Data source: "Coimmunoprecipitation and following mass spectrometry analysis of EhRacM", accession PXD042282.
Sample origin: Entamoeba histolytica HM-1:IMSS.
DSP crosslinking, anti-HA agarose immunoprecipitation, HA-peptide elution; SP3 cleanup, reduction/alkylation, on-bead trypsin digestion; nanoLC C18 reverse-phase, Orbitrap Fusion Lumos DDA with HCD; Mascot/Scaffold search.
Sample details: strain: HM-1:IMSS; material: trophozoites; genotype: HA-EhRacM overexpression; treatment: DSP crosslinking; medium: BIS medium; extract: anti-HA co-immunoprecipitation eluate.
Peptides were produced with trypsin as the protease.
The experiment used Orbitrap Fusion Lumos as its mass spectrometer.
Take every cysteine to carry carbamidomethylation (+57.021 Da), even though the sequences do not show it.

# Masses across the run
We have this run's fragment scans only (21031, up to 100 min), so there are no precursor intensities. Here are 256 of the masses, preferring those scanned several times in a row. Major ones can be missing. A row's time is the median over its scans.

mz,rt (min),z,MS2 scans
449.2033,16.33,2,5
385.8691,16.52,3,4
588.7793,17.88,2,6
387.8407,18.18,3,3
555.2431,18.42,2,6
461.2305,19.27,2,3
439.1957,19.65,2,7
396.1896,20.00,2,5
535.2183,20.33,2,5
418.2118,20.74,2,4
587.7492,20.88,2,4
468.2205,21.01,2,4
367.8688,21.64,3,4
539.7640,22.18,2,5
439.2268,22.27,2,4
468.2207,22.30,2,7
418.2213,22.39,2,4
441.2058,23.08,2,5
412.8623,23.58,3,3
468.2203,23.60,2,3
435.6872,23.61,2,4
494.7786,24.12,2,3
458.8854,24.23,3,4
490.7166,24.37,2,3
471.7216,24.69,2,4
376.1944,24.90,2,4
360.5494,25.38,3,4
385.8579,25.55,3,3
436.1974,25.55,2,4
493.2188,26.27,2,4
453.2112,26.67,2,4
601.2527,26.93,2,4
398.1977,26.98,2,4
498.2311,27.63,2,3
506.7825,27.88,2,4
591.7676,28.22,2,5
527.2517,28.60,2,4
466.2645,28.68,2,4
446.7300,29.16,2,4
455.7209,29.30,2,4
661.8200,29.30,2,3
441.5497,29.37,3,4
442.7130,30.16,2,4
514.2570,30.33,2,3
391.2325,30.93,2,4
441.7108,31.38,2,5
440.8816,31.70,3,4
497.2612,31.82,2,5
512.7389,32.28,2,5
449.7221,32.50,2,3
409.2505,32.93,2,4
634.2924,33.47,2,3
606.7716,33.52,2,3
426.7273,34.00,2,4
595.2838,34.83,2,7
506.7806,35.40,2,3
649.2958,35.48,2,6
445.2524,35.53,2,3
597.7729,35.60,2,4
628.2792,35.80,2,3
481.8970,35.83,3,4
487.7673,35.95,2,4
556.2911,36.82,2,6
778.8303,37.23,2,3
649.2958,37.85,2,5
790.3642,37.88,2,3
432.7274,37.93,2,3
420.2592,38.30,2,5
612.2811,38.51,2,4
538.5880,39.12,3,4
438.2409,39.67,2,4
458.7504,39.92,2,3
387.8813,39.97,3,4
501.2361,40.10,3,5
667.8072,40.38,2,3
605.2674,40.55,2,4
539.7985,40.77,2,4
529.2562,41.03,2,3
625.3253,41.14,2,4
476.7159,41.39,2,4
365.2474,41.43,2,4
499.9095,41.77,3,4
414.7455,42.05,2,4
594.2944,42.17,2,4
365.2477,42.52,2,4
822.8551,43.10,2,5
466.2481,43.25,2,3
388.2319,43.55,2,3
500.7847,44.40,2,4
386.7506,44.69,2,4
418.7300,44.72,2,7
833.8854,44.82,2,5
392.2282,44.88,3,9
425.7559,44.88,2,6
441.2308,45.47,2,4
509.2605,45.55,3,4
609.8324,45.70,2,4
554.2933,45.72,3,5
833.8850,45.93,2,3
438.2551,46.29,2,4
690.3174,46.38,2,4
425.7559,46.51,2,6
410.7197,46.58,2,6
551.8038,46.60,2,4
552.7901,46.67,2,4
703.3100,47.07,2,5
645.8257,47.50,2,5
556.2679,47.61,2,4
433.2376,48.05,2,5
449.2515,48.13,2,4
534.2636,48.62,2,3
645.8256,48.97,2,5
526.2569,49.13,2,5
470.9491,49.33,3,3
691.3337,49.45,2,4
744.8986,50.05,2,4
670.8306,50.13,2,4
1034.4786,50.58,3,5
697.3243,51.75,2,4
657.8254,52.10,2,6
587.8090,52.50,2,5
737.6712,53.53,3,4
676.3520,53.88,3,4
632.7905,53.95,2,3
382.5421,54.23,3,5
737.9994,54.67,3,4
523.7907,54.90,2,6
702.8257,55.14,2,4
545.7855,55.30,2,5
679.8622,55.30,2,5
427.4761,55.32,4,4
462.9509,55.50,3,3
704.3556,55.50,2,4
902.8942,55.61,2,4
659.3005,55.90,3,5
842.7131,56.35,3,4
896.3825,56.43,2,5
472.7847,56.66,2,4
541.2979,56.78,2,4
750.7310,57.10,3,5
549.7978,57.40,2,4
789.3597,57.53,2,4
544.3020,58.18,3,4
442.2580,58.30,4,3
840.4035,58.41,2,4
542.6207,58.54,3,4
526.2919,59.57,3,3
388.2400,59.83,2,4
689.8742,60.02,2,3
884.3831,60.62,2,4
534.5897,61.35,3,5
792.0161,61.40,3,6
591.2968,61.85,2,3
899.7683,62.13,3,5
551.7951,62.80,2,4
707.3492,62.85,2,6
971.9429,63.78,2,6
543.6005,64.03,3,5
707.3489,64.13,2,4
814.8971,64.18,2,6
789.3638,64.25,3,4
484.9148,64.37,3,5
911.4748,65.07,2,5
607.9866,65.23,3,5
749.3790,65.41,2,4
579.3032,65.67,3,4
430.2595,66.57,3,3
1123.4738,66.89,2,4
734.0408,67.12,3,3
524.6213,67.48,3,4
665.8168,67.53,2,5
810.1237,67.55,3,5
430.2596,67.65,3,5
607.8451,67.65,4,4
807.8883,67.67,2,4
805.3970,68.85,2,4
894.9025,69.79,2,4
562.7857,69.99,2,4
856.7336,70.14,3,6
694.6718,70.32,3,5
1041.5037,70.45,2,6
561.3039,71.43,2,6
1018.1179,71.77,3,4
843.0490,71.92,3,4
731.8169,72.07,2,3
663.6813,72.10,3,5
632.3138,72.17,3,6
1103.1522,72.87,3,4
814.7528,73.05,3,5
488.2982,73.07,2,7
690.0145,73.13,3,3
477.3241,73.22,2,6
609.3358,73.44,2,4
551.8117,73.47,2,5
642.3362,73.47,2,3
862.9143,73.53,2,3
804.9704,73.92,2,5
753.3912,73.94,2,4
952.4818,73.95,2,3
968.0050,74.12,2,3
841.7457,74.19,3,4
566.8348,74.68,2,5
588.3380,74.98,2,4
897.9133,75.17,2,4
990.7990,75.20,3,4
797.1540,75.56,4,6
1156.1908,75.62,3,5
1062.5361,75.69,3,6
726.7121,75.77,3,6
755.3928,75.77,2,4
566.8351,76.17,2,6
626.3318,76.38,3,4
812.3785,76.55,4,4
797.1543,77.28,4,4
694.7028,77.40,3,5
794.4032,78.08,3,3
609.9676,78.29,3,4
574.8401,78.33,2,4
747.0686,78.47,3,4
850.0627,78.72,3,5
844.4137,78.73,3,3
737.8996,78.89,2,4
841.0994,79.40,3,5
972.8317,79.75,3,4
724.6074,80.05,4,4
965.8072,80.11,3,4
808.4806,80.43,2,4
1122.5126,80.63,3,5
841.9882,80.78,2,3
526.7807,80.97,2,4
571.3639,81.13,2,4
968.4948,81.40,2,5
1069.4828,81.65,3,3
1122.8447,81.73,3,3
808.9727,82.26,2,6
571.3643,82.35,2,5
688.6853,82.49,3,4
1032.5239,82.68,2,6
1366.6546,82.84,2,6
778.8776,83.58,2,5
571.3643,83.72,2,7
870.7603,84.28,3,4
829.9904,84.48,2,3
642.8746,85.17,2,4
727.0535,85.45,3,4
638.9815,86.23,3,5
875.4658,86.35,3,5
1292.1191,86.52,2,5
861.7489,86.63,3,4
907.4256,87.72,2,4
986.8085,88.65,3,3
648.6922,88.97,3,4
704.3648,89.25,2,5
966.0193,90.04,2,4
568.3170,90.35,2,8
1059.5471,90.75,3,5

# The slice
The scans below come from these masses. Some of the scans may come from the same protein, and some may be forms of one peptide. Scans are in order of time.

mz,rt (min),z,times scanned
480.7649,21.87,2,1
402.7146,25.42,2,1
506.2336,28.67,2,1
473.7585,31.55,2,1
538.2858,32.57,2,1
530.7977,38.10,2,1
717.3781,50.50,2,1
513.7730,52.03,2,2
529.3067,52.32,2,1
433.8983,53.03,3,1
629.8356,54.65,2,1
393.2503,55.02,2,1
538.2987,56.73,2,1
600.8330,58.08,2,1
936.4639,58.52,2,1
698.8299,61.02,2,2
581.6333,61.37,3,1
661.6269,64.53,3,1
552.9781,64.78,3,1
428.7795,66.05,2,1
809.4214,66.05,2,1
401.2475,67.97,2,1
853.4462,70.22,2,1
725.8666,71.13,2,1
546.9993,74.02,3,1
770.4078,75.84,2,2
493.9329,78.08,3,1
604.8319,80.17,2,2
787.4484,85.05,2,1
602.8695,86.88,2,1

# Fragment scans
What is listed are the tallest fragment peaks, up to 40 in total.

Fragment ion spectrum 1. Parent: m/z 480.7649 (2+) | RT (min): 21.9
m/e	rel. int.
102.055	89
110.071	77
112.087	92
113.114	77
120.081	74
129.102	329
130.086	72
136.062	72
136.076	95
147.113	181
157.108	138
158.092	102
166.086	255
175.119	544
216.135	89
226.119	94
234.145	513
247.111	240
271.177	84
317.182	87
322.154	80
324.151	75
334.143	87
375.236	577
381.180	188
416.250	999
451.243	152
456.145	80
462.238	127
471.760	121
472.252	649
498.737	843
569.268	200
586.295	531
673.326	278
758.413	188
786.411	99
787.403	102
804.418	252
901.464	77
Matches: {"RQVSDSLR": "secure"}
Peak annotations: 112.087 -> Imm-R-NH3, 157.108 -> y(1)-H2O, 158.092 -> y(1)-NH3, 175.119 -> y(1), 271.177 -> y(2)-NH3, 375.236 -> y(3), 471.760 -> p-H2O++, 472.252 -> p-NH3++, 569.268 -> b(5)-NH3, 586.295 -> b(5), 673.326 -> b(6), 758.413 -> a(7), 786.411 -> b(7), 804.418 -> y(7)

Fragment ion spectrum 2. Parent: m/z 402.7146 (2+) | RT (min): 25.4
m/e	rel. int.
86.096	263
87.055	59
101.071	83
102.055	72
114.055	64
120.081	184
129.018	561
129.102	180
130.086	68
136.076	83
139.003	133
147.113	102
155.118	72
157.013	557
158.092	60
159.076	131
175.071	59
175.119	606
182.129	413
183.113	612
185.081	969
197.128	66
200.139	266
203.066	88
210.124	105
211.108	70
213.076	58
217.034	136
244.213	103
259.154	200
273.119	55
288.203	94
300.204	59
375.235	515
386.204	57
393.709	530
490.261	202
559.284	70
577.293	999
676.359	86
Matches: {"QVSDSLR": "secure"}
Peak annotations: 86.096 -> Imm-L/I, 101.071 -> a(1), 158.092 -> y(1)-NH3, 175.071 -> int. SD-CO, 175.119 -> y(1), 200.139 -> a(2), 203.066 -> int. SD, 210.124 -> b(2)-H2O, 211.108 -> b(2)-NH3, 288.203 -> y(2), 375.235 -> y(3), 393.709 -> p-H2O++, 490.261 -> y(4), 559.284 -> y(5)-H2O, 577.293 -> y(5), 676.359 -> y(6)

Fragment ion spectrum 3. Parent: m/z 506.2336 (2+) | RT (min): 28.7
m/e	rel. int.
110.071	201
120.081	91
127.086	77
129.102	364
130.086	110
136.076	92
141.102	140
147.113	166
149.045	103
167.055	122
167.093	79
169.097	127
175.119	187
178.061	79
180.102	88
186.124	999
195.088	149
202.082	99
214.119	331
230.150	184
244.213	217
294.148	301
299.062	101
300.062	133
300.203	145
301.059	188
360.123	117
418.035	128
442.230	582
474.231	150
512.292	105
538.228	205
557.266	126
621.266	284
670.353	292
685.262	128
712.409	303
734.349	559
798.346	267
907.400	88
Matches: {"NVLM(ox)SEM(ox)R": "secure"}
Peak annotations: 175.119 -> y(1), 186.124 -> a(2), 214.119 -> b(2), 474.231 -> b(4), 538.228 -> y(4), 621.266 -> y(5)-CH4SO, 685.262 -> y(5), 734.349 -> y(6)-CH4SO, 798.346 -> y(6)

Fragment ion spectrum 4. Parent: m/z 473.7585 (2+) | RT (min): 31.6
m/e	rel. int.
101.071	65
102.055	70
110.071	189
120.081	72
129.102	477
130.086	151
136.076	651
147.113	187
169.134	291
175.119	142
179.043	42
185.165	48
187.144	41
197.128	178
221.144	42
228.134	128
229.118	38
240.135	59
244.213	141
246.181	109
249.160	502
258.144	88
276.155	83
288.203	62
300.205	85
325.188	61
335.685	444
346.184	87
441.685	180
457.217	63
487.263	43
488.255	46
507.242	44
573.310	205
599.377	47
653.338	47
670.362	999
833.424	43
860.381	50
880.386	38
Matches: {"IYPVQGNR": "secure"}
Peak annotations: 101.071 -> Imm-Q, 136.076 -> Imm-Y, 169.134 -> int. PV-CO, 175.119 -> y(1), 197.128 -> int. PV, 228.134 -> int. VQ, 249.160 -> a(2), 325.188 -> int. PVQ, 335.685 -> y(6)++, 346.184 -> y(3), 457.217 -> y(4)-NH3, 573.310 -> y(5), 653.338 -> y(6)-NH3, 670.362 -> y(6), 833.424 -> y(7)

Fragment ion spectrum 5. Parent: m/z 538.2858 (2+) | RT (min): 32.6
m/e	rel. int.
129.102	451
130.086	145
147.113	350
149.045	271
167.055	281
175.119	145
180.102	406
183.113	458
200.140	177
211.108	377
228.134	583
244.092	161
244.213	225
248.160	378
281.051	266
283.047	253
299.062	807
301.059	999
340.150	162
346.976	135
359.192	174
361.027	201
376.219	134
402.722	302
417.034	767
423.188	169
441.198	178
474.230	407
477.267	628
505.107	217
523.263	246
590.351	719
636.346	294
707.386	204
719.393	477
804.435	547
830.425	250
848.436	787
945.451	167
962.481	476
Matches: {"LNEELTQTK": "secure"}
Peak annotations: 129.102 -> y(1)-H2O, 130.086 -> y(1)-NH3, 147.113 -> y(1), 200.140 -> a(2), 211.108 -> b(2)-NH3, 228.134 -> b(2), 244.092 -> int. NE, 248.160 -> y(2), 340.150 -> b(3)-NH3, 359.192 -> y(3)-NH3, 376.219 -> y(3), 477.267 -> y(4), 590.351 -> y(5), 719.393 -> y(6), 830.425 -> y(7)-H2O, 848.436 -> y(7), 945.451 -> y(8)-NH3, 962.481 -> y(8)

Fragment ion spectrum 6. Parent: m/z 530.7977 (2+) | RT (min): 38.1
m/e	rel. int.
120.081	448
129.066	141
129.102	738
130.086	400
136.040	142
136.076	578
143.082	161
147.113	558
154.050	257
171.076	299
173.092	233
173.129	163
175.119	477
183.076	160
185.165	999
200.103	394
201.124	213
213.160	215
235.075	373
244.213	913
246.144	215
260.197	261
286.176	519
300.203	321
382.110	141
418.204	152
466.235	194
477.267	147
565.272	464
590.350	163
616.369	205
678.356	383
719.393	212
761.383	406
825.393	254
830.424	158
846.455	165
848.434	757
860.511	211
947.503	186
Matches: {"IVEELTQTK": "secure"}
Peak annotations: 129.102 -> y(1)-H2O, 130.086 -> y(1)-NH3, 147.113 -> y(1), 185.165 -> a(2), 213.160 -> b(2), 477.267 -> y(4), 590.350 -> y(5), 719.393 -> y(6), 830.424 -> y(7)-H2O, 848.434 -> y(7), 947.503 -> y(8)

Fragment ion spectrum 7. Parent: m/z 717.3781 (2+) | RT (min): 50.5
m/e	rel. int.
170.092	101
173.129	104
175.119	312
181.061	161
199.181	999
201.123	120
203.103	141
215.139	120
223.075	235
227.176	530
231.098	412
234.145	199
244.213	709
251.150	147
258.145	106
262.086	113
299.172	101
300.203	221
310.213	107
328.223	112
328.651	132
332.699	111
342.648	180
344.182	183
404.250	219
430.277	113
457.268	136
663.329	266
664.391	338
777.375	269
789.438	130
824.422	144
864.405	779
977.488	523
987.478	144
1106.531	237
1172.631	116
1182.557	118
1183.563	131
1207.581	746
Matches: {"LITELSNGSDGISK": "secure"}
Peak annotations: 173.129 -> int. LS-CO, 199.181 -> a(2), 201.123 -> int. LS, 203.103 -> int. TE-CO, 215.139 -> int. IT, 227.176 -> b(2), 231.098 -> int. TE, 234.145 -> y(2), 258.145 -> int. GIS, 310.213 -> b(3)-H2O, 328.223 -> b(3), 344.182 -> int. ITE, 404.250 -> y(4), 457.268 -> b(4), 663.329 -> y(7), 777.375 -> y(8), 864.405 -> y(9), 977.488 -> y(10), 1106.531 -> y(11), 1207.581 -> y(12)

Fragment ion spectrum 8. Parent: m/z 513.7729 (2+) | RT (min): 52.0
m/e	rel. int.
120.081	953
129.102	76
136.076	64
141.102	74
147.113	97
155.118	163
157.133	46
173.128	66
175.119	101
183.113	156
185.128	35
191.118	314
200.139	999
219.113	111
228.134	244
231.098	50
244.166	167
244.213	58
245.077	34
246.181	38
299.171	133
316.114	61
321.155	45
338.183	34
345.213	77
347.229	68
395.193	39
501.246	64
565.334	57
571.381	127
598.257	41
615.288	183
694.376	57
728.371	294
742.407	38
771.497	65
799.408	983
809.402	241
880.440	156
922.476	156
Matches: {"NIALNYYR": "secure"}
Peak annotations: 136.076 -> Imm-Y, 157.133 -> int. IA-CO, 175.119 -> y(1), 185.128 -> int. IA, 200.139 -> a(2), 228.134 -> b(2), 299.171 -> b(3), 321.155 -> y(2)-NH3, 338.183 -> y(2), 501.246 -> y(3), 598.257 -> y(4)-NH3, 615.288 -> y(4), 728.371 -> y(5), 799.408 -> y(6)
Looks chimeric with: FADEAFTVK/2 at m/z 514.26, with 147.113 -> y(1), 219.113 -> b(2), 246.181 -> y(2), 347.229 -> y(3), 565.334 -> y(5), 694.376 -> y(6), 809.402 -> y(7), 880.440 -> y(8)

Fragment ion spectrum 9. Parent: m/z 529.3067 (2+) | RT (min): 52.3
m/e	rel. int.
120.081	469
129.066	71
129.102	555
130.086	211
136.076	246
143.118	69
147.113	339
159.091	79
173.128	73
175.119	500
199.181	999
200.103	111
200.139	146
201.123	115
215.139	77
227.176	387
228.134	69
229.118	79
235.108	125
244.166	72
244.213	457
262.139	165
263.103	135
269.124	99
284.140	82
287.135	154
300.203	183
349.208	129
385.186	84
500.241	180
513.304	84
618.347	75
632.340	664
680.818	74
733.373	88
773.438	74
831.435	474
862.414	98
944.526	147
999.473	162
Matches: {"ILAQPWTTK": "secure"}
Peak annotations: 129.102 -> y(1)-H2O, 130.086 -> y(1)-NH3, 147.113 -> y(1), 159.091 -> Imm-W, 199.181 -> a(2), 200.103 -> int. AQ, 227.176 -> b(2), 284.140 -> int. PW, 349.208 -> y(3), 385.186 -> int. PWT, 632.340 -> y(5), 831.435 -> y(7), 944.526 -> y(8)

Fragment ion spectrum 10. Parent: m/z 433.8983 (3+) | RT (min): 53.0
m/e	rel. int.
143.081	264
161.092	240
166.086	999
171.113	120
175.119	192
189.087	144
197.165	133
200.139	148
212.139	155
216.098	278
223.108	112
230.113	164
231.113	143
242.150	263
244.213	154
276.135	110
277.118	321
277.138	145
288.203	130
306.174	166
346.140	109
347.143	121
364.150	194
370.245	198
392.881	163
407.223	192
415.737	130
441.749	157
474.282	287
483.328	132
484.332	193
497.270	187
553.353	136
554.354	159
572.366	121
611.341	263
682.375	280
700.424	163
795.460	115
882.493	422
Matches: {"STTQSIAHWIR": "secure"}
Peak annotations: 161.092 -> a(2), 175.119 -> y(1), 189.087 -> b(2), 288.203 -> y(2), 306.174 -> y(4)++, 441.749 -> y(7)++, 474.282 -> y(3), 497.270 -> y(8)-NH3++, 611.341 -> y(4), 682.375 -> y(5), 795.460 -> y(6), 882.493 -> y(7)

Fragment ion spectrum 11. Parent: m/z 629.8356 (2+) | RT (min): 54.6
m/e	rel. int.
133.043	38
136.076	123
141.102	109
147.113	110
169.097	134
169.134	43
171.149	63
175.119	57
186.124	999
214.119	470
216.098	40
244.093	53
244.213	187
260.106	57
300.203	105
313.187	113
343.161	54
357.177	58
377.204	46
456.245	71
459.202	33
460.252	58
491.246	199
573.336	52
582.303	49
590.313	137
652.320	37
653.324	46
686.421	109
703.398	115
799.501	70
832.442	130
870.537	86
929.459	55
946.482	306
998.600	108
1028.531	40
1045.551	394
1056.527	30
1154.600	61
Matches: {"NVVNELVNTEK": "secure"}
Peak annotations: 147.113 -> y(1), 186.124 -> a(2), 214.119 -> b(2), 216.098 -> int. NT, 244.093 -> int. NE, 313.187 -> b(3), 343.161 -> int. VNE, 357.177 -> int. NEL, 377.204 -> y(3), 456.245 -> int. VNEL, 491.246 -> y(4), 590.313 -> y(5), 703.398 -> y(6), 832.442 -> y(7), 929.459 -> y(8)-NH3, 946.482 -> y(8), 1028.531 -> y(9)-NH3, 1045.551 -> y(9)
Looks chimeric with: VCQAILLSPTR/2 at m/z 629.35, with 175.119 -> y(1), 260.106 -> b(2), 459.202 -> b(4), 460.252 -> y(4), 573.336 -> y(5), 686.421 -> y(6), 799.501 -> y(7), 870.537 -> y(8), 998.600 -> y(9)

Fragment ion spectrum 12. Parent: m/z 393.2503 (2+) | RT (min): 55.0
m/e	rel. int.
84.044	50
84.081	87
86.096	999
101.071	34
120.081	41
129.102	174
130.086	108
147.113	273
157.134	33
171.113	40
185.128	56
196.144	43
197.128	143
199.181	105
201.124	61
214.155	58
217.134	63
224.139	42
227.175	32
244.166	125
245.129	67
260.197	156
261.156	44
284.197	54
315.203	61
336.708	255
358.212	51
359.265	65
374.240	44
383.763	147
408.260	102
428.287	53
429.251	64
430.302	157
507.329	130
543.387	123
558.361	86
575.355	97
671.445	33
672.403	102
Matches: {"IPFIAPK": "probable"}
Peak annotations: 84.081 -> Imm-K-NH3, 86.096 -> Imm-L/I, 120.081 -> Imm-F, 129.102 -> y(1)-H2O, 130.086 -> y(1)-NH3, 147.113 -> y(1), 157.134 -> int. IA-CO, 185.128 -> int. IA, 217.134 -> int. PF-CO, 244.166 -> y(2), 245.129 -> int. PF, 315.203 -> y(3), 336.708 -> y(6)++, 358.212 -> b(3), 428.287 -> y(4), 429.251 -> int. PFIA, 575.355 -> y(5), 672.403 -> y(6)

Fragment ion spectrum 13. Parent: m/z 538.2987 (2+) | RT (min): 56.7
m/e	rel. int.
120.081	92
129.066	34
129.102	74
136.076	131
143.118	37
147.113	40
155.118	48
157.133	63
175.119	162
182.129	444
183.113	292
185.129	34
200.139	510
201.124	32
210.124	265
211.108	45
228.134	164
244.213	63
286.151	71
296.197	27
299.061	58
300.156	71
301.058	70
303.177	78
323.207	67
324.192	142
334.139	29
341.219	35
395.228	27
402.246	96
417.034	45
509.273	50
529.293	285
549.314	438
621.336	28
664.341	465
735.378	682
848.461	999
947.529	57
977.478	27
Matches: {"QVLADFVQR": "secure"}
Peak annotations: 120.081 -> Imm-F, 157.133 -> int. LA-CO, 175.119 -> y(1), 185.129 -> int. LA, 200.139 -> a(2), 210.124 -> b(2)-H2O, 211.108 -> b(2)-NH3, 228.134 -> b(2), 286.151 -> y(2)-NH3, 300.156 -> int. LAD, 303.177 -> y(2), 323.207 -> b(3)-H2O, 324.192 -> b(3)-NH3, 334.139 -> int. ADF, 341.219 -> b(3), 395.228 -> b(4)-NH3, 402.246 -> y(3), 509.273 -> b(5)-H2O, 529.293 -> p-H2O++, 549.314 -> y(4), 664.341 -> y(5), 735.378 -> y(6), 848.461 -> y(7), 947.529 -> y(8)

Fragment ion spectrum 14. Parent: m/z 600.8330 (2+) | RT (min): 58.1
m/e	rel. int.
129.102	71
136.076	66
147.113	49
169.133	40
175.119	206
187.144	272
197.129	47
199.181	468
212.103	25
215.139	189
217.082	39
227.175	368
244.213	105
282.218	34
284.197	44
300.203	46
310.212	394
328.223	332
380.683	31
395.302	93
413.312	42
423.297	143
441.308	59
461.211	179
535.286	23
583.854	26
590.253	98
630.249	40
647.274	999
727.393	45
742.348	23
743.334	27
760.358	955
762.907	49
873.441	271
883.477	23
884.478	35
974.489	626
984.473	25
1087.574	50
Matches: {"LLTIIGEGNDR": "secure"}
Peak annotations: 175.119 -> y(1), 187.144 -> int. LT-CO, 197.129 -> int. LT-H2O, 199.181 -> a(2), 215.139 -> int. LT, 227.175 -> b(2), 284.197 -> int. IIG, 310.212 -> b(3)-H2O, 328.223 -> b(3), 380.683 -> y(7)++, 413.312 -> a(4), 423.297 -> b(4)-H2O, 441.308 -> b(4), 461.211 -> y(4), 535.286 -> y(10)-H2O++, 590.253 -> y(5), 630.249 -> y(6)-NH3, 647.274 -> y(6), 742.348 -> y(7)-H2O, 743.334 -> y(7)-NH3, 760.358 -> y(7), 873.441 -> y(8), 974.489 -> y(9), 1087.574 -> y(10)

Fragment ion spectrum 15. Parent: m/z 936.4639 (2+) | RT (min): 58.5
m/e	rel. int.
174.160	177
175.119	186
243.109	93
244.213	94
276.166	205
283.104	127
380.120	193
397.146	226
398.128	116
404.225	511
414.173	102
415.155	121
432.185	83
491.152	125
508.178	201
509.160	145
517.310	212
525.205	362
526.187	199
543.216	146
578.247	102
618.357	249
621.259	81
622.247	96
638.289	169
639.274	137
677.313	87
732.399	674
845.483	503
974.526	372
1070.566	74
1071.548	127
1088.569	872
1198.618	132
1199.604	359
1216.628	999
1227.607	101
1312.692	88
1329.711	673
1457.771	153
Matches: {"EGNNQLQNEINTIQTR": "secure"}
Peak annotations: 175.119 -> y(1), 243.109 -> int. NQ, 276.166 -> y(2), 283.104 -> b(3)-H2O, 397.146 -> b(4)-H2O, 398.128 -> b(4)-NH3, 404.225 -> y(3), 414.173 -> int. GNNQ, 415.155 -> b(4), 517.310 -> y(4), 525.205 -> b(5)-H2O, 526.187 -> b(5)-NH3, 543.216 -> b(5), 618.357 -> y(5), 638.289 -> b(6)-H2O, 639.274 -> b(6)-NH3, 732.399 -> y(6), 845.483 -> y(7), 974.526 -> y(8), 1070.566 -> y(9)-H2O, 1071.548 -> y(9)-NH3, 1088.569 -> y(9), 1198.618 -> y(10)-H2O, 1199.604 -> y(10)-NH3, 1216.628 -> y(10), 1312.692 -> y(11)-NH3, 1329.711 -> y(11), 1457.771 -> y(12)

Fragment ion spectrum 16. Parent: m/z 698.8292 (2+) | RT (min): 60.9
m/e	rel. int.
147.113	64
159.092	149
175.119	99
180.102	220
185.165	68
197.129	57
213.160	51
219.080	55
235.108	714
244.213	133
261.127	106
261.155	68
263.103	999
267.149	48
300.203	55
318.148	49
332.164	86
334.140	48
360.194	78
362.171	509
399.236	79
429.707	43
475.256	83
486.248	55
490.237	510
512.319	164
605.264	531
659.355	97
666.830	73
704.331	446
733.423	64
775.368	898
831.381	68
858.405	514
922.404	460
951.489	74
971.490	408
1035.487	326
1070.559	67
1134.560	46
Matches: {"DFVLM(ox)AVDGNSGR": "secure"}
Peak annotations: 175.119 -> y(1), 185.165 -> int. VL-CO, 213.160 -> int. VL, 219.080 -> int. M(ox)A, 235.108 -> a(2), 261.127 -> int. LM(ox), 263.103 -> b(2), 318.148 -> int. M(ox)AV, 332.164 -> int. LM(ox)A, 360.194 -> int. VLM(ox), 362.171 -> b(3), 475.256 -> b(4), 490.237 -> y(5), 605.264 -> y(6), 666.830 -> p-CH4SO++, 704.331 -> y(7), 775.368 -> y(8), 858.405 -> y(9)-CH4SO, 922.404 -> y(9), 971.490 -> y(10)-CH4SO, 1035.487 -> y(10), 1070.559 -> y(11)-CH4SO, 1134.560 -> y(11)

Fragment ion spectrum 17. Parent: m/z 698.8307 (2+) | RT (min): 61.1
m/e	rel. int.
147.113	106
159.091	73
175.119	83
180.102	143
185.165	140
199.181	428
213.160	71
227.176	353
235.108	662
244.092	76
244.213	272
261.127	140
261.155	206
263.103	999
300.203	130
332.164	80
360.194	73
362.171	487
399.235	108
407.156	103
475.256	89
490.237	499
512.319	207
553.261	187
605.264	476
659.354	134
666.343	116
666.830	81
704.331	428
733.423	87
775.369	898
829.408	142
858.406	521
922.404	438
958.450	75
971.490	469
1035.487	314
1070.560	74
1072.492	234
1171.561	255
The same precursor as scan 16 and at about the same time. Recurring here: scan 16's b(4), y(1), y(5), y(6), y(7), y(8), y(9) and y(10).
Matches: {"DFVLM(ox)AVDGNSGR": "secure"}
Peak annotations: 175.119 -> y(1), 185.165 -> int. VL-CO, 213.160 -> int. VL, 235.108 -> a(2), 261.127 -> int. LM(ox), 263.103 -> b(2), 332.164 -> int. LM(ox)A, 360.194 -> int. VLM(ox), 362.171 -> b(3), 475.256 -> b(4), 490.237 -> y(5), 605.264 -> y(6), 666.830 -> p-CH4SO++, 704.331 -> y(7), 775.369 -> y(8), 858.406 -> y(9)-CH4SO, 922.404 -> y(9), 971.490 -> y(10)-CH4SO, 1035.487 -> y(10), 1070.560 -> y(11)-CH4SO
Looks chimeric with: ILVNEYLYENK/2 at m/z 699.37, with 147.113 -> y(1), 227.176 -> b(2), 261.155 -> y(2), 553.261 -> y(4), 666.343 -> y(5), 829.408 -> y(6), 958.450 -> y(7), 1072.492 -> y(8), 1171.561 -> y(9)

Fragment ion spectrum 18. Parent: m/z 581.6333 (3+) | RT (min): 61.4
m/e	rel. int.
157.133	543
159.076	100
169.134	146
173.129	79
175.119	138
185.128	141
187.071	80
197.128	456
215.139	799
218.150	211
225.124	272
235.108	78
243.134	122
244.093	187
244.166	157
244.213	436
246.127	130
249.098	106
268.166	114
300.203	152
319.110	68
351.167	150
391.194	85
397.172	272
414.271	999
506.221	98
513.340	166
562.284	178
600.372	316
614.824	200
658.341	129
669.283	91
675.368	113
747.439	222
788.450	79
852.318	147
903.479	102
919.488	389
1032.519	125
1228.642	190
Matches: {"ALNESPVEDLIGDKDK": "secure"}
Peak annotations: 157.133 -> a(2), 185.128 -> b(2), 562.284 -> y(5), 614.824 -> y(11)++, 658.341 -> y(12)++, 675.368 -> y(6), 788.450 -> y(7), 903.479 -> y(8), 1032.519 -> y(9), 1228.642 -> y(11)
Looks chimeric with: ELGDFSVPVAK/2 at m/z 581.31, with 218.150 -> y(2), 243.134 -> b(2), 414.271 -> y(4), 513.340 -> y(5), 600.372 -> y(6), 747.439 -> y(7), 919.488 -> y(9)

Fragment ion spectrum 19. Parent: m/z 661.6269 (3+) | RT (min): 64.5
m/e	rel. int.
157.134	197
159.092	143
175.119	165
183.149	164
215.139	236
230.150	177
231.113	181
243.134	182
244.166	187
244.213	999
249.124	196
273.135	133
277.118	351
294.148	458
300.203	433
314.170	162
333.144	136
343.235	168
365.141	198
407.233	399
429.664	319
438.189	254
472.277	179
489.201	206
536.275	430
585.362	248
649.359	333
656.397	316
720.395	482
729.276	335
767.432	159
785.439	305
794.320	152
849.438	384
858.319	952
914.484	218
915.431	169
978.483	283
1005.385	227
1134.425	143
Matches: {"NWHSGM(ox)EFEEALELM(ox)K": "secure"}
Peak annotations: 159.092 -> Imm-W, 215.139 -> int. LE-CO, 230.150 -> y(2)-CH4SO, 243.134 -> int. LE, 273.135 -> a(2), 277.118 -> y(2)-NH3, 294.148 -> y(2), 314.170 -> int. EAL, 343.235 -> y(3)-CH4SO, 365.141 -> b(6)++, 407.233 -> y(3), 429.664 -> b(7)++, 438.189 -> b(3), 472.277 -> y(4)-CH4SO, 536.275 -> y(4), 585.362 -> y(5)-CH4SO, 649.359 -> y(5), 656.397 -> y(6)-CH4SO, 720.395 -> y(6), 729.276 -> b(6), 785.439 -> y(7)-CH4SO, 794.320 -> b(7)-CH4SO, 849.438 -> y(7), 858.319 -> b(7), 914.484 -> y(8)-CH4SO, 978.483 -> y(8), 1005.385 -> b(8), 1134.425 -> b(9)

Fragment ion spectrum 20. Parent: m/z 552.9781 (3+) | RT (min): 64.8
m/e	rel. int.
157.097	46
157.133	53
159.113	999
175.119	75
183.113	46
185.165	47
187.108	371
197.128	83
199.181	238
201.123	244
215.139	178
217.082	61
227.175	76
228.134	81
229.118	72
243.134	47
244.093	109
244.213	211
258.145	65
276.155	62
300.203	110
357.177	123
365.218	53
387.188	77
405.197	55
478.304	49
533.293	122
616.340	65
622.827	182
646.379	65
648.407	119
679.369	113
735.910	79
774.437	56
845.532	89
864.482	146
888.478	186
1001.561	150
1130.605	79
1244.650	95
Matches: {"SVLLNELNQIKEEK": "secure"}
Peak annotations: 159.113 -> a(2), 187.108 -> b(2), 199.181 -> int. LL-CO, 215.139 -> int. EL-CO, 227.175 -> int. LL, 228.134 -> int. LN, 243.134 -> int. EL, 244.093 -> int. NE, 258.145 -> y(2)-H2O, 276.155 -> y(2), 357.177 -> int. LNE, 387.188 -> y(3)-H2O, 405.197 -> y(3), 533.293 -> y(4), 622.827 -> y(10)++, 646.379 -> y(5), 679.369 -> y(11)++, 735.910 -> y(12)++, 774.437 -> y(6), 888.478 -> y(7), 1001.561 -> y(8), 1130.605 -> y(9), 1244.650 -> y(10)

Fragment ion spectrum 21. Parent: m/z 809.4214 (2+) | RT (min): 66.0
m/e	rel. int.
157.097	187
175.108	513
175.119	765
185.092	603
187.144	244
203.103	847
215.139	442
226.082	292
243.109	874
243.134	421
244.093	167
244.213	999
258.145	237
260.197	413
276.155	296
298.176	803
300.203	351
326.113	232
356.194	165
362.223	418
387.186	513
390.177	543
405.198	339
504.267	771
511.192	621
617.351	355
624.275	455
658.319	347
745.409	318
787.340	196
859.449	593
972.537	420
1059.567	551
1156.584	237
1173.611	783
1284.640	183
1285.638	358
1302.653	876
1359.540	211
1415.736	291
Matches: {"TTIENSLNQIVEEK": "secure"}
Peak annotations: 175.108 -> a(2), 185.092 -> b(2)-H2O, 187.144 -> int. TI-CO, 203.103 -> b(2), 215.139 -> int. TI, 226.082 -> int. EN-H2O, 243.109 -> int. NQ, 243.134 -> int. IE, 244.093 -> int. EN, 258.145 -> y(2)-H2O, 276.155 -> y(2), 298.176 -> b(3)-H2O, 356.194 -> int. LNQ, 387.186 -> y(3)-H2O, 405.198 -> y(3), 504.267 -> y(4), 617.351 -> y(5), 745.409 -> y(6), 859.449 -> y(7), 972.537 -> y(8), 1059.567 -> y(9), 1156.584 -> y(10)-NH3, 1173.611 -> y(10), 1284.640 -> y(11)-H2O, 1285.638 -> y(11)-NH3, 1302.653 -> y(11), 1415.736 -> y(12)

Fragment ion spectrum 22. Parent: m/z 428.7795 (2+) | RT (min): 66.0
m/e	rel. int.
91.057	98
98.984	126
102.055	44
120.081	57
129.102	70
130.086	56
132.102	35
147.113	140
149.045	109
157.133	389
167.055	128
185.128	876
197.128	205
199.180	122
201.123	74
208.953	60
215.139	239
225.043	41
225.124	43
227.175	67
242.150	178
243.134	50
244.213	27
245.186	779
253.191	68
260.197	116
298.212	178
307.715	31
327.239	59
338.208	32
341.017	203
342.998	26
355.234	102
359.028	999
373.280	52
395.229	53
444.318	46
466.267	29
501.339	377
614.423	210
Matches: {"ELLGALIK": "secure"}
Peak annotations: 102.055 -> a(1), 129.102 -> y(1)-H2O, 130.086 -> y(1)-NH3, 147.113 -> y(1), 215.139 -> a(2), 225.124 -> b(2)-H2O, 242.150 -> int. LGA, 243.134 -> b(2), 260.197 -> y(2), 298.212 -> int. ALI, 307.715 -> y(6)++, 338.208 -> b(3)-H2O, 355.234 -> int. LLGA, 373.280 -> y(3), 395.229 -> b(4)-H2O, 444.318 -> y(4), 466.267 -> b(5)-H2O, 501.339 -> y(5), 614.423 -> y(6)

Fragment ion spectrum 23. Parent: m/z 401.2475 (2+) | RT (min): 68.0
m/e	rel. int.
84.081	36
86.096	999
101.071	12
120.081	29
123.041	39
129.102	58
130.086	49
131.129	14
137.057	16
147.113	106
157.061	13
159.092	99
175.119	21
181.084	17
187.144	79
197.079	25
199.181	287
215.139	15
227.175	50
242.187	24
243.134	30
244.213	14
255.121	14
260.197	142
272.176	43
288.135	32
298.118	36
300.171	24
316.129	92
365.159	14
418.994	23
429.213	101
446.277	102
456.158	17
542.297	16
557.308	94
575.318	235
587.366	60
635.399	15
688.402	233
Matches: {"LIM(ox)APLK": "outside chance"}
Peak annotations: 84.081 -> Imm-K-NH3, 86.096 -> Imm-L/I, 129.102 -> y(1)-H2O, 130.086 -> y(1)-NH3, 147.113 -> y(1), 199.181 -> a(2), 227.175 -> b(2), 242.187 -> y(2)-H2O, 260.197 -> y(2), 316.129 -> int. M(ox)AP, 429.213 -> int. IM(ox)AP, 542.297 -> b(5), 575.318 -> y(5), 688.402 -> y(6)

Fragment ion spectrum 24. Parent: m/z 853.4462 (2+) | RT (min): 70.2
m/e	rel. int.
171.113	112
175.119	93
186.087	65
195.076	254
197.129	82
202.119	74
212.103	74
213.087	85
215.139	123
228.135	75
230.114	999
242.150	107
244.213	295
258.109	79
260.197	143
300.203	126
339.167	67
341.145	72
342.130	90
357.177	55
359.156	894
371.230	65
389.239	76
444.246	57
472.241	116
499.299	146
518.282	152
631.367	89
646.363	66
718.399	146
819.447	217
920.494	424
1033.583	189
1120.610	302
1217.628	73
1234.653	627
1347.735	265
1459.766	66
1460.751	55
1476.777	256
Matches: {"TQEINSLTTSIEELK": "secure"}
Peak annotations: 197.129 -> int. LT-H2O, 202.119 -> a(2), 212.103 -> b(2)-H2O, 213.087 -> b(2)-NH3, 215.139 -> int. LT, 228.135 -> int. IN, 230.114 -> b(2), 258.109 -> int. QE, 260.197 -> y(2), 339.167 -> int. EIN-H2O, 341.145 -> b(3)-H2O, 342.130 -> b(3)-NH3, 357.177 -> int. EIN, 359.156 -> b(3), 371.230 -> y(3)-H2O, 389.239 -> y(3), 444.246 -> a(4), 472.241 -> b(4), 518.282 -> y(4), 631.367 -> y(5), 718.399 -> y(6), 819.447 -> y(7), 920.494 -> y(8), 1033.583 -> y(9), 1120.610 -> y(10), 1217.628 -> y(11)-NH3, 1234.653 -> y(11), 1347.735 -> y(12), 1459.766 -> y(13)-NH3, 1476.777 -> y(13)

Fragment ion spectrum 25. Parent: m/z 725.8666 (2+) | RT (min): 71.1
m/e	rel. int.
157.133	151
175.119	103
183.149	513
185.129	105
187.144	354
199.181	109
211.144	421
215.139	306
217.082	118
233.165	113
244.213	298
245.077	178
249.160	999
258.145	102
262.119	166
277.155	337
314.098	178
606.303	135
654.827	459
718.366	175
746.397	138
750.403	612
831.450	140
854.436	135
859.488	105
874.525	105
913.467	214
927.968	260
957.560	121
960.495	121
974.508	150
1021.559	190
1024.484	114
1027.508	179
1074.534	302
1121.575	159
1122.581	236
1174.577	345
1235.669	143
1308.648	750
Matches: {"YIFNYPTYLEK": "probable"}
Peak annotations: 249.160 -> a(2), 258.145 -> y(2)-H2O, 277.155 -> b(2), 750.403 -> y(6), 913.467 -> y(7), 1027.508 -> y(8), 1174.577 -> y(9)
Looks chimeric with: IPIFSAAGLPHNEIAAQICR/3 at m/z 726.72, with 175.119 -> y(1), 211.144 -> b(2), 718.366 -> y(6), 831.450 -> y(7), 960.495 -> y(8), 1074.534 -> y(9), 1308.648 -> y(11)

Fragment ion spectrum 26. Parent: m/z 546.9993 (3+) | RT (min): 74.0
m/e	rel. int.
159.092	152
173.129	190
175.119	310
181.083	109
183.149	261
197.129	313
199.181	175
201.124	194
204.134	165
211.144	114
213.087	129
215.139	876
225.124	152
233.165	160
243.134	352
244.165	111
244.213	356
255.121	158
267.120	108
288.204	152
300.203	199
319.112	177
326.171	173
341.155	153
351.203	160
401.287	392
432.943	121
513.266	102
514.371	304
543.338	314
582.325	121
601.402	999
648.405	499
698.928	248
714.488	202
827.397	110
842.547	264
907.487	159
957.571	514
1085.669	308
Matches: {"ELTPIKDQISLILR": "secure"}
Peak annotations: 173.129 -> int. IS-CO, 175.119 -> y(1), 183.149 -> int. PI-CO, 201.124 -> int. IS, 211.144 -> int. PI, 215.139 -> a(2), 225.124 -> b(2)-H2O, 243.134 -> b(2), 288.204 -> y(2), 326.171 -> b(3)-H2O, 401.287 -> y(3), 514.371 -> y(4), 543.338 -> y(9)++, 582.325 -> int. PIKDQ, 601.402 -> y(5), 648.405 -> y(11)++, 698.928 -> y(12)++, 714.488 -> y(6), 842.547 -> y(7), 907.487 -> b(8)-H2O, 957.571 -> y(8), 1085.669 -> y(9)

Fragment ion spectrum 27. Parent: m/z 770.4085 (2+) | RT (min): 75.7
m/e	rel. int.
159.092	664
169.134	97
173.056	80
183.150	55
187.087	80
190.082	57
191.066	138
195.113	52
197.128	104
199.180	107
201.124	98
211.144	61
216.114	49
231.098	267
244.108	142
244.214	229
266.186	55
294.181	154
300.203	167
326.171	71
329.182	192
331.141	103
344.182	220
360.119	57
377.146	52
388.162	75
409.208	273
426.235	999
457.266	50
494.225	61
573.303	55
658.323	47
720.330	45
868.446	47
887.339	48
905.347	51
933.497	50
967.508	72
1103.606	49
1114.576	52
Matches: {"TELIQGPEVFPPVN": "secure"}
Peak annotations: 169.134 -> int. PV-CO, 195.113 -> int. PP, 197.128 -> int. PV, 231.098 -> b(2), 294.181 -> int. PPV, 326.171 -> b(3)-H2O, 329.182 -> y(3), 344.182 -> b(3), 409.208 -> y(4)-NH3, 426.235 -> y(4), 457.266 -> b(4), 573.303 -> y(5), 868.446 -> b(8), 967.508 -> b(9), 1114.576 -> b(10)

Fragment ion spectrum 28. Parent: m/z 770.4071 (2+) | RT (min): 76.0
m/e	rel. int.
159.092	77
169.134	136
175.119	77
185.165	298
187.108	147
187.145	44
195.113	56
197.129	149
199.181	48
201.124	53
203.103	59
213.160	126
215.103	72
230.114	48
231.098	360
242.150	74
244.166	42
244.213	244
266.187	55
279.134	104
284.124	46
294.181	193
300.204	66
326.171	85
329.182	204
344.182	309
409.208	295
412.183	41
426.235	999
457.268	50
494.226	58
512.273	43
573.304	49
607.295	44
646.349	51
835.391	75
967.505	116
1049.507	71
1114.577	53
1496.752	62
Same precursor as scan 27 and at about the same time. The peaks in common include scan 27's b(2), b(3), b(4), b(9), b(10), y(3), y(4) and y(5).
Matches: {"TELIQGPEVFPPVN": "probable"}
Peak annotations: 169.134 -> int. PV-CO, 195.113 -> int. PP, 197.129 -> int. PV, 203.103 -> a(2), 215.103 -> y(2)-NH3, 231.098 -> b(2), 242.150 -> int. IQ, 284.124 -> int. GPE, 294.181 -> int. PPV, 326.171 -> b(3)-H2O, 329.182 -> y(3), 344.182 -> b(3), 409.208 -> y(4)-NH3, 412.183 -> int. QGPE, 426.235 -> y(4), 457.268 -> b(4), 573.304 -> y(5), 967.505 -> b(9), 1114.577 -> b(10)

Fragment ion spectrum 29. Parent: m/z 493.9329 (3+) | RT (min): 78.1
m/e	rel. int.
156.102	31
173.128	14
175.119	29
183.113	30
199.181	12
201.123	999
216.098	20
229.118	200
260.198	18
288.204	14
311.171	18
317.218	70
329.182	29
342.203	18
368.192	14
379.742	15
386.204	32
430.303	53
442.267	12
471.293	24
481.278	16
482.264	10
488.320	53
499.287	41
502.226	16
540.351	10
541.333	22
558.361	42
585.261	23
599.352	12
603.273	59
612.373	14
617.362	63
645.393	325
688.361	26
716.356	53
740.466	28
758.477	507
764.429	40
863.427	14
Matches: {"DRTETLFESLLR": "probable"}
Peak annotations: 175.119 -> y(1), 288.204 -> y(2), 471.293 -> y(4)-NH3, 488.320 -> y(4), 502.226 -> b(4), 585.261 -> b(5)-H2O, 599.352 -> y(5)-H2O, 603.273 -> b(5), 617.362 -> y(5), 688.361 -> a(6), 716.356 -> b(6), 764.429 -> y(6), 863.427 -> b(7)

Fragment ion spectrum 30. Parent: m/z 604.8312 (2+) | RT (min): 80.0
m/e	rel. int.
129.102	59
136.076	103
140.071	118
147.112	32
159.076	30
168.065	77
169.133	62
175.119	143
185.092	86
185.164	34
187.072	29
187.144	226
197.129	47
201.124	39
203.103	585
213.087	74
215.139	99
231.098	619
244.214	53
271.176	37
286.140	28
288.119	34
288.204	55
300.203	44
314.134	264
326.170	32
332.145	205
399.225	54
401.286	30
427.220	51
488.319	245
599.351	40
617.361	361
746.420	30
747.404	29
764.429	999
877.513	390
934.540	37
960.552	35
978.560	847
Against scan 29, this peptide measures about 271.13 Da lighter. The peaks in common include that scan's y(1), y(2), y(4), y(5) and y(6). Moved by the same mass: that scan's b(4) to 231.098 (b(2) here), b(5) to 332.145 (b(3) here).
Matches: {"TETLFESLLR": "secure"}
Peak annotations: 175.119 -> y(1), 187.144 -> int. TL-CO, 197.129 -> int. TL-H2O, 201.124 -> int. SL, 203.103 -> a(2), 213.087 -> b(2)-H2O, 215.139 -> int. TL, 231.098 -> b(2), 271.176 -> y(2)-NH3, 288.204 -> y(2), 314.134 -> b(3)-H2O, 332.145 -> b(3), 401.286 -> y(3), 427.220 -> b(4)-H2O, 488.319 -> y(4), 599.351 -> y(5)-H2O, 617.361 -> y(5), 746.420 -> y(6)-H2O, 747.404 -> y(6)-NH3, 764.429 -> y(6), 877.513 -> y(7), 960.552 -> y(8)-H2O, 978.560 -> y(8)

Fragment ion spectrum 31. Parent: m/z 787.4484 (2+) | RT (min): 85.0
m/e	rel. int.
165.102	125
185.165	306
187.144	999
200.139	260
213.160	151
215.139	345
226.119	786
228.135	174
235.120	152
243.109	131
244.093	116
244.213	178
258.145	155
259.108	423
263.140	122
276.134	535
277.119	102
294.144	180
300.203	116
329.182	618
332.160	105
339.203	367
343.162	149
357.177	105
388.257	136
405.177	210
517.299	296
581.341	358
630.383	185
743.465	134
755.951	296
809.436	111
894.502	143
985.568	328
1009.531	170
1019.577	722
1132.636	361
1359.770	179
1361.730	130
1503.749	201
Matches: {"TINLFNQLIELQK": "secure"}
Peak annotations: 187.144 -> a(2), 215.139 -> b(2), 258.145 -> y(2)-NH3, 329.182 -> b(3), 388.257 -> y(3), 517.299 -> y(4), 630.383 -> y(5), 743.465 -> y(6), 985.568 -> y(8), 1132.636 -> y(9), 1359.770 -> y(11)

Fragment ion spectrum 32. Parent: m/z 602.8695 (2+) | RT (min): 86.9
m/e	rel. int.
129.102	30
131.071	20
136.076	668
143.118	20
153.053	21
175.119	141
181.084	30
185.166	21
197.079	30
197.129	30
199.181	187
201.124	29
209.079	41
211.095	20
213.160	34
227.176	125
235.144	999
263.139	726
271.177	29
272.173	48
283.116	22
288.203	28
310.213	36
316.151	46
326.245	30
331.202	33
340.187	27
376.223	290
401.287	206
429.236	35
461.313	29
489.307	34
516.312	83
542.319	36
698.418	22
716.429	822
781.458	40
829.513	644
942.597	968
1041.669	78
Matches: {"YVLLISDLLR": "secure"}
Peak annotations: 136.076 -> Imm-Y, 175.119 -> y(1), 185.166 -> int. VL-CO, 199.181 -> int. LL-CO, 201.124 -> int. IS, 213.160 -> int. VL, 227.176 -> int. LL, 235.144 -> a(2), 263.139 -> b(2), 271.177 -> y(2)-NH3, 288.203 -> y(2), 316.151 -> int. ISD, 326.245 -> int. VLL, 376.223 -> b(3), 401.287 -> y(3), 429.236 -> int. LISD, 461.313 -> a(4), 489.307 -> b(4), 516.312 -> y(4), 698.418 -> y(6)-H2O, 716.429 -> y(6), 829.513 -> y(7), 942.597 -> y(8), 1041.669 -> y(9)

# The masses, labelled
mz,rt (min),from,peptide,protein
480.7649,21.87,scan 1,RQVSDSLR,Proteasome subunit beta (C4M4F3)
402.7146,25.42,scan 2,QVSDSLR,Proteasome subunit beta (C4M4F3)
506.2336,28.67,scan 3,NVLM(ox)SEM(ox)R,"Rho guanine nucleotide exchange factor, putative (C4M6H2)"
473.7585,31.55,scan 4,IYPVQGNR,Proteasome subunit beta (C4M4F3)
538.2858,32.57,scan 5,LNEELTQTK,"Viral A-type inclusion protein repeat, putative (C4M610)"
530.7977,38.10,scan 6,IVEELTQTK,"Viral A-type inclusion protein repeat, putative (C4M610)"
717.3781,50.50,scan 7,LITELSNGSDGISK,"Viral A-type inclusion protein repeat, putative (C4M610)"
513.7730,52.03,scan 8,NIALNYYR,Proteasome subunit beta (C4M4F3)
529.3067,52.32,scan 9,ILAQPWTTK,RNA recognition motif domain containing protein (C4LY18)
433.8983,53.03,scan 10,STTQSIAHWIR,Proteasome subunit beta (C4M4F3)
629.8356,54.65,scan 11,NVVNELVNTEK,"Rho guanine nucleotide exchange factor, putative (C4M6H2)"
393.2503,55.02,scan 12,IPFIAPK,-
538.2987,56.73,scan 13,QVLADFVQR,Proteasome subunit beta (C4M4F3)
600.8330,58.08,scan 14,LLTIIGEGNDR,Proteasome subunit beta (C4M4F3)
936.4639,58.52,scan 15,EGNNQLQNEINTIQTR,"Viral A-type inclusion protein repeat, putative (C4M610)"
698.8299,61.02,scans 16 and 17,DFVLM(ox)AVDGNSGR,Proteasome subunit beta (C4M4F3)
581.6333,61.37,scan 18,ALNESPVEDLIGDKDK,RNA recognition motif domain containing protein (C4LY18)
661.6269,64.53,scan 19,NWHSGM(ox)EFEEALELM(ox)K,Proteasome subunit beta (C4M4F3)
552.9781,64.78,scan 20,SVLLNELNQIKEEK,"Viral A-type inclusion protein repeat, putative (C4M610)"
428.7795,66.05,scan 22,ELLGALIK,"Rho guanine nucleotide exchange factor, putative (C4M6H2)"
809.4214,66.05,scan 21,TTIENSLNQIVEEK,"Viral A-type inclusion protein repeat, putative (C4M610)"
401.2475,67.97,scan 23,LIM(ox)APLK (only a guess),"Dedicator of cytokinesis protein (C4M8X4), if the peptide is right"
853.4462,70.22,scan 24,TQEINSLTTSIEELK,"Viral A-type inclusion protein repeat, putative (C4M610)"
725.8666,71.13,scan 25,YIFNYPTYLEK,"Rho guanine nucleotide exchange factor, putative (C4M6H2)"
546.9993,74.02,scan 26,ELTPIKDQISLILR,"Rho guanine nucleotide exchange factor, putative (C4M6H2)"
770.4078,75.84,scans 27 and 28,TELIQGPEVFPPVN,Proteasome subunit beta (C4M4F3)
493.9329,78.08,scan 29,DRTETLFESLLR,"Rho guanine nucleotide exchange factor, putative (C4M6H2)"
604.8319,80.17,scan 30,TETLFESLLR,"Rho guanine nucleotide exchange factor, putative (C4M6H2)"
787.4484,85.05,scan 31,TINLFNQLIELQK,Dedicator of cytokinesis protein (C4M8X4)
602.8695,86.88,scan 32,YVLLISDLLR,"Rho guanine nucleotide exchange factor, putative (C4M6H2)"

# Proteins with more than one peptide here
- Scans 1, 2, 4, 8, 10, 13, 14, 16, 17, 19, 27 and 28: 10 peptides of Proteasome subunit beta (EHI_078710, C4M4F3). These scans cover residues 11-23, 35-70, 75-93, 143-158 and 185-198 of its 198 residues.
- Scans 3, 11, 22, 25, 26, 29, 30 and 32: 8 peptides of Rho guanine nucleotide exchange factor, putative (EHI_099690, C4M6H2). These scans cover residues 120-127, 177-187, 214-227, 235-242, 266-276, 322-331 and 433-444 of its 526 residues.
- Scans 5, 6, 7, 15, 20, 21 and 24: 7 peptides of Viral A-type inclusion protein repeat, putative (EHI_072050, C4M610). These scans cover residues 347-369, 426-441, 517-530, 685-698, 968-976 and 1022-1036 of its 1813 residues.
- Scans 9 and 18: 2 peptides of RNA recognition motif domain containing protein (EHI_177650, C4LY18). These scans cover residues 64-79 and 85-93 of its 187 residues.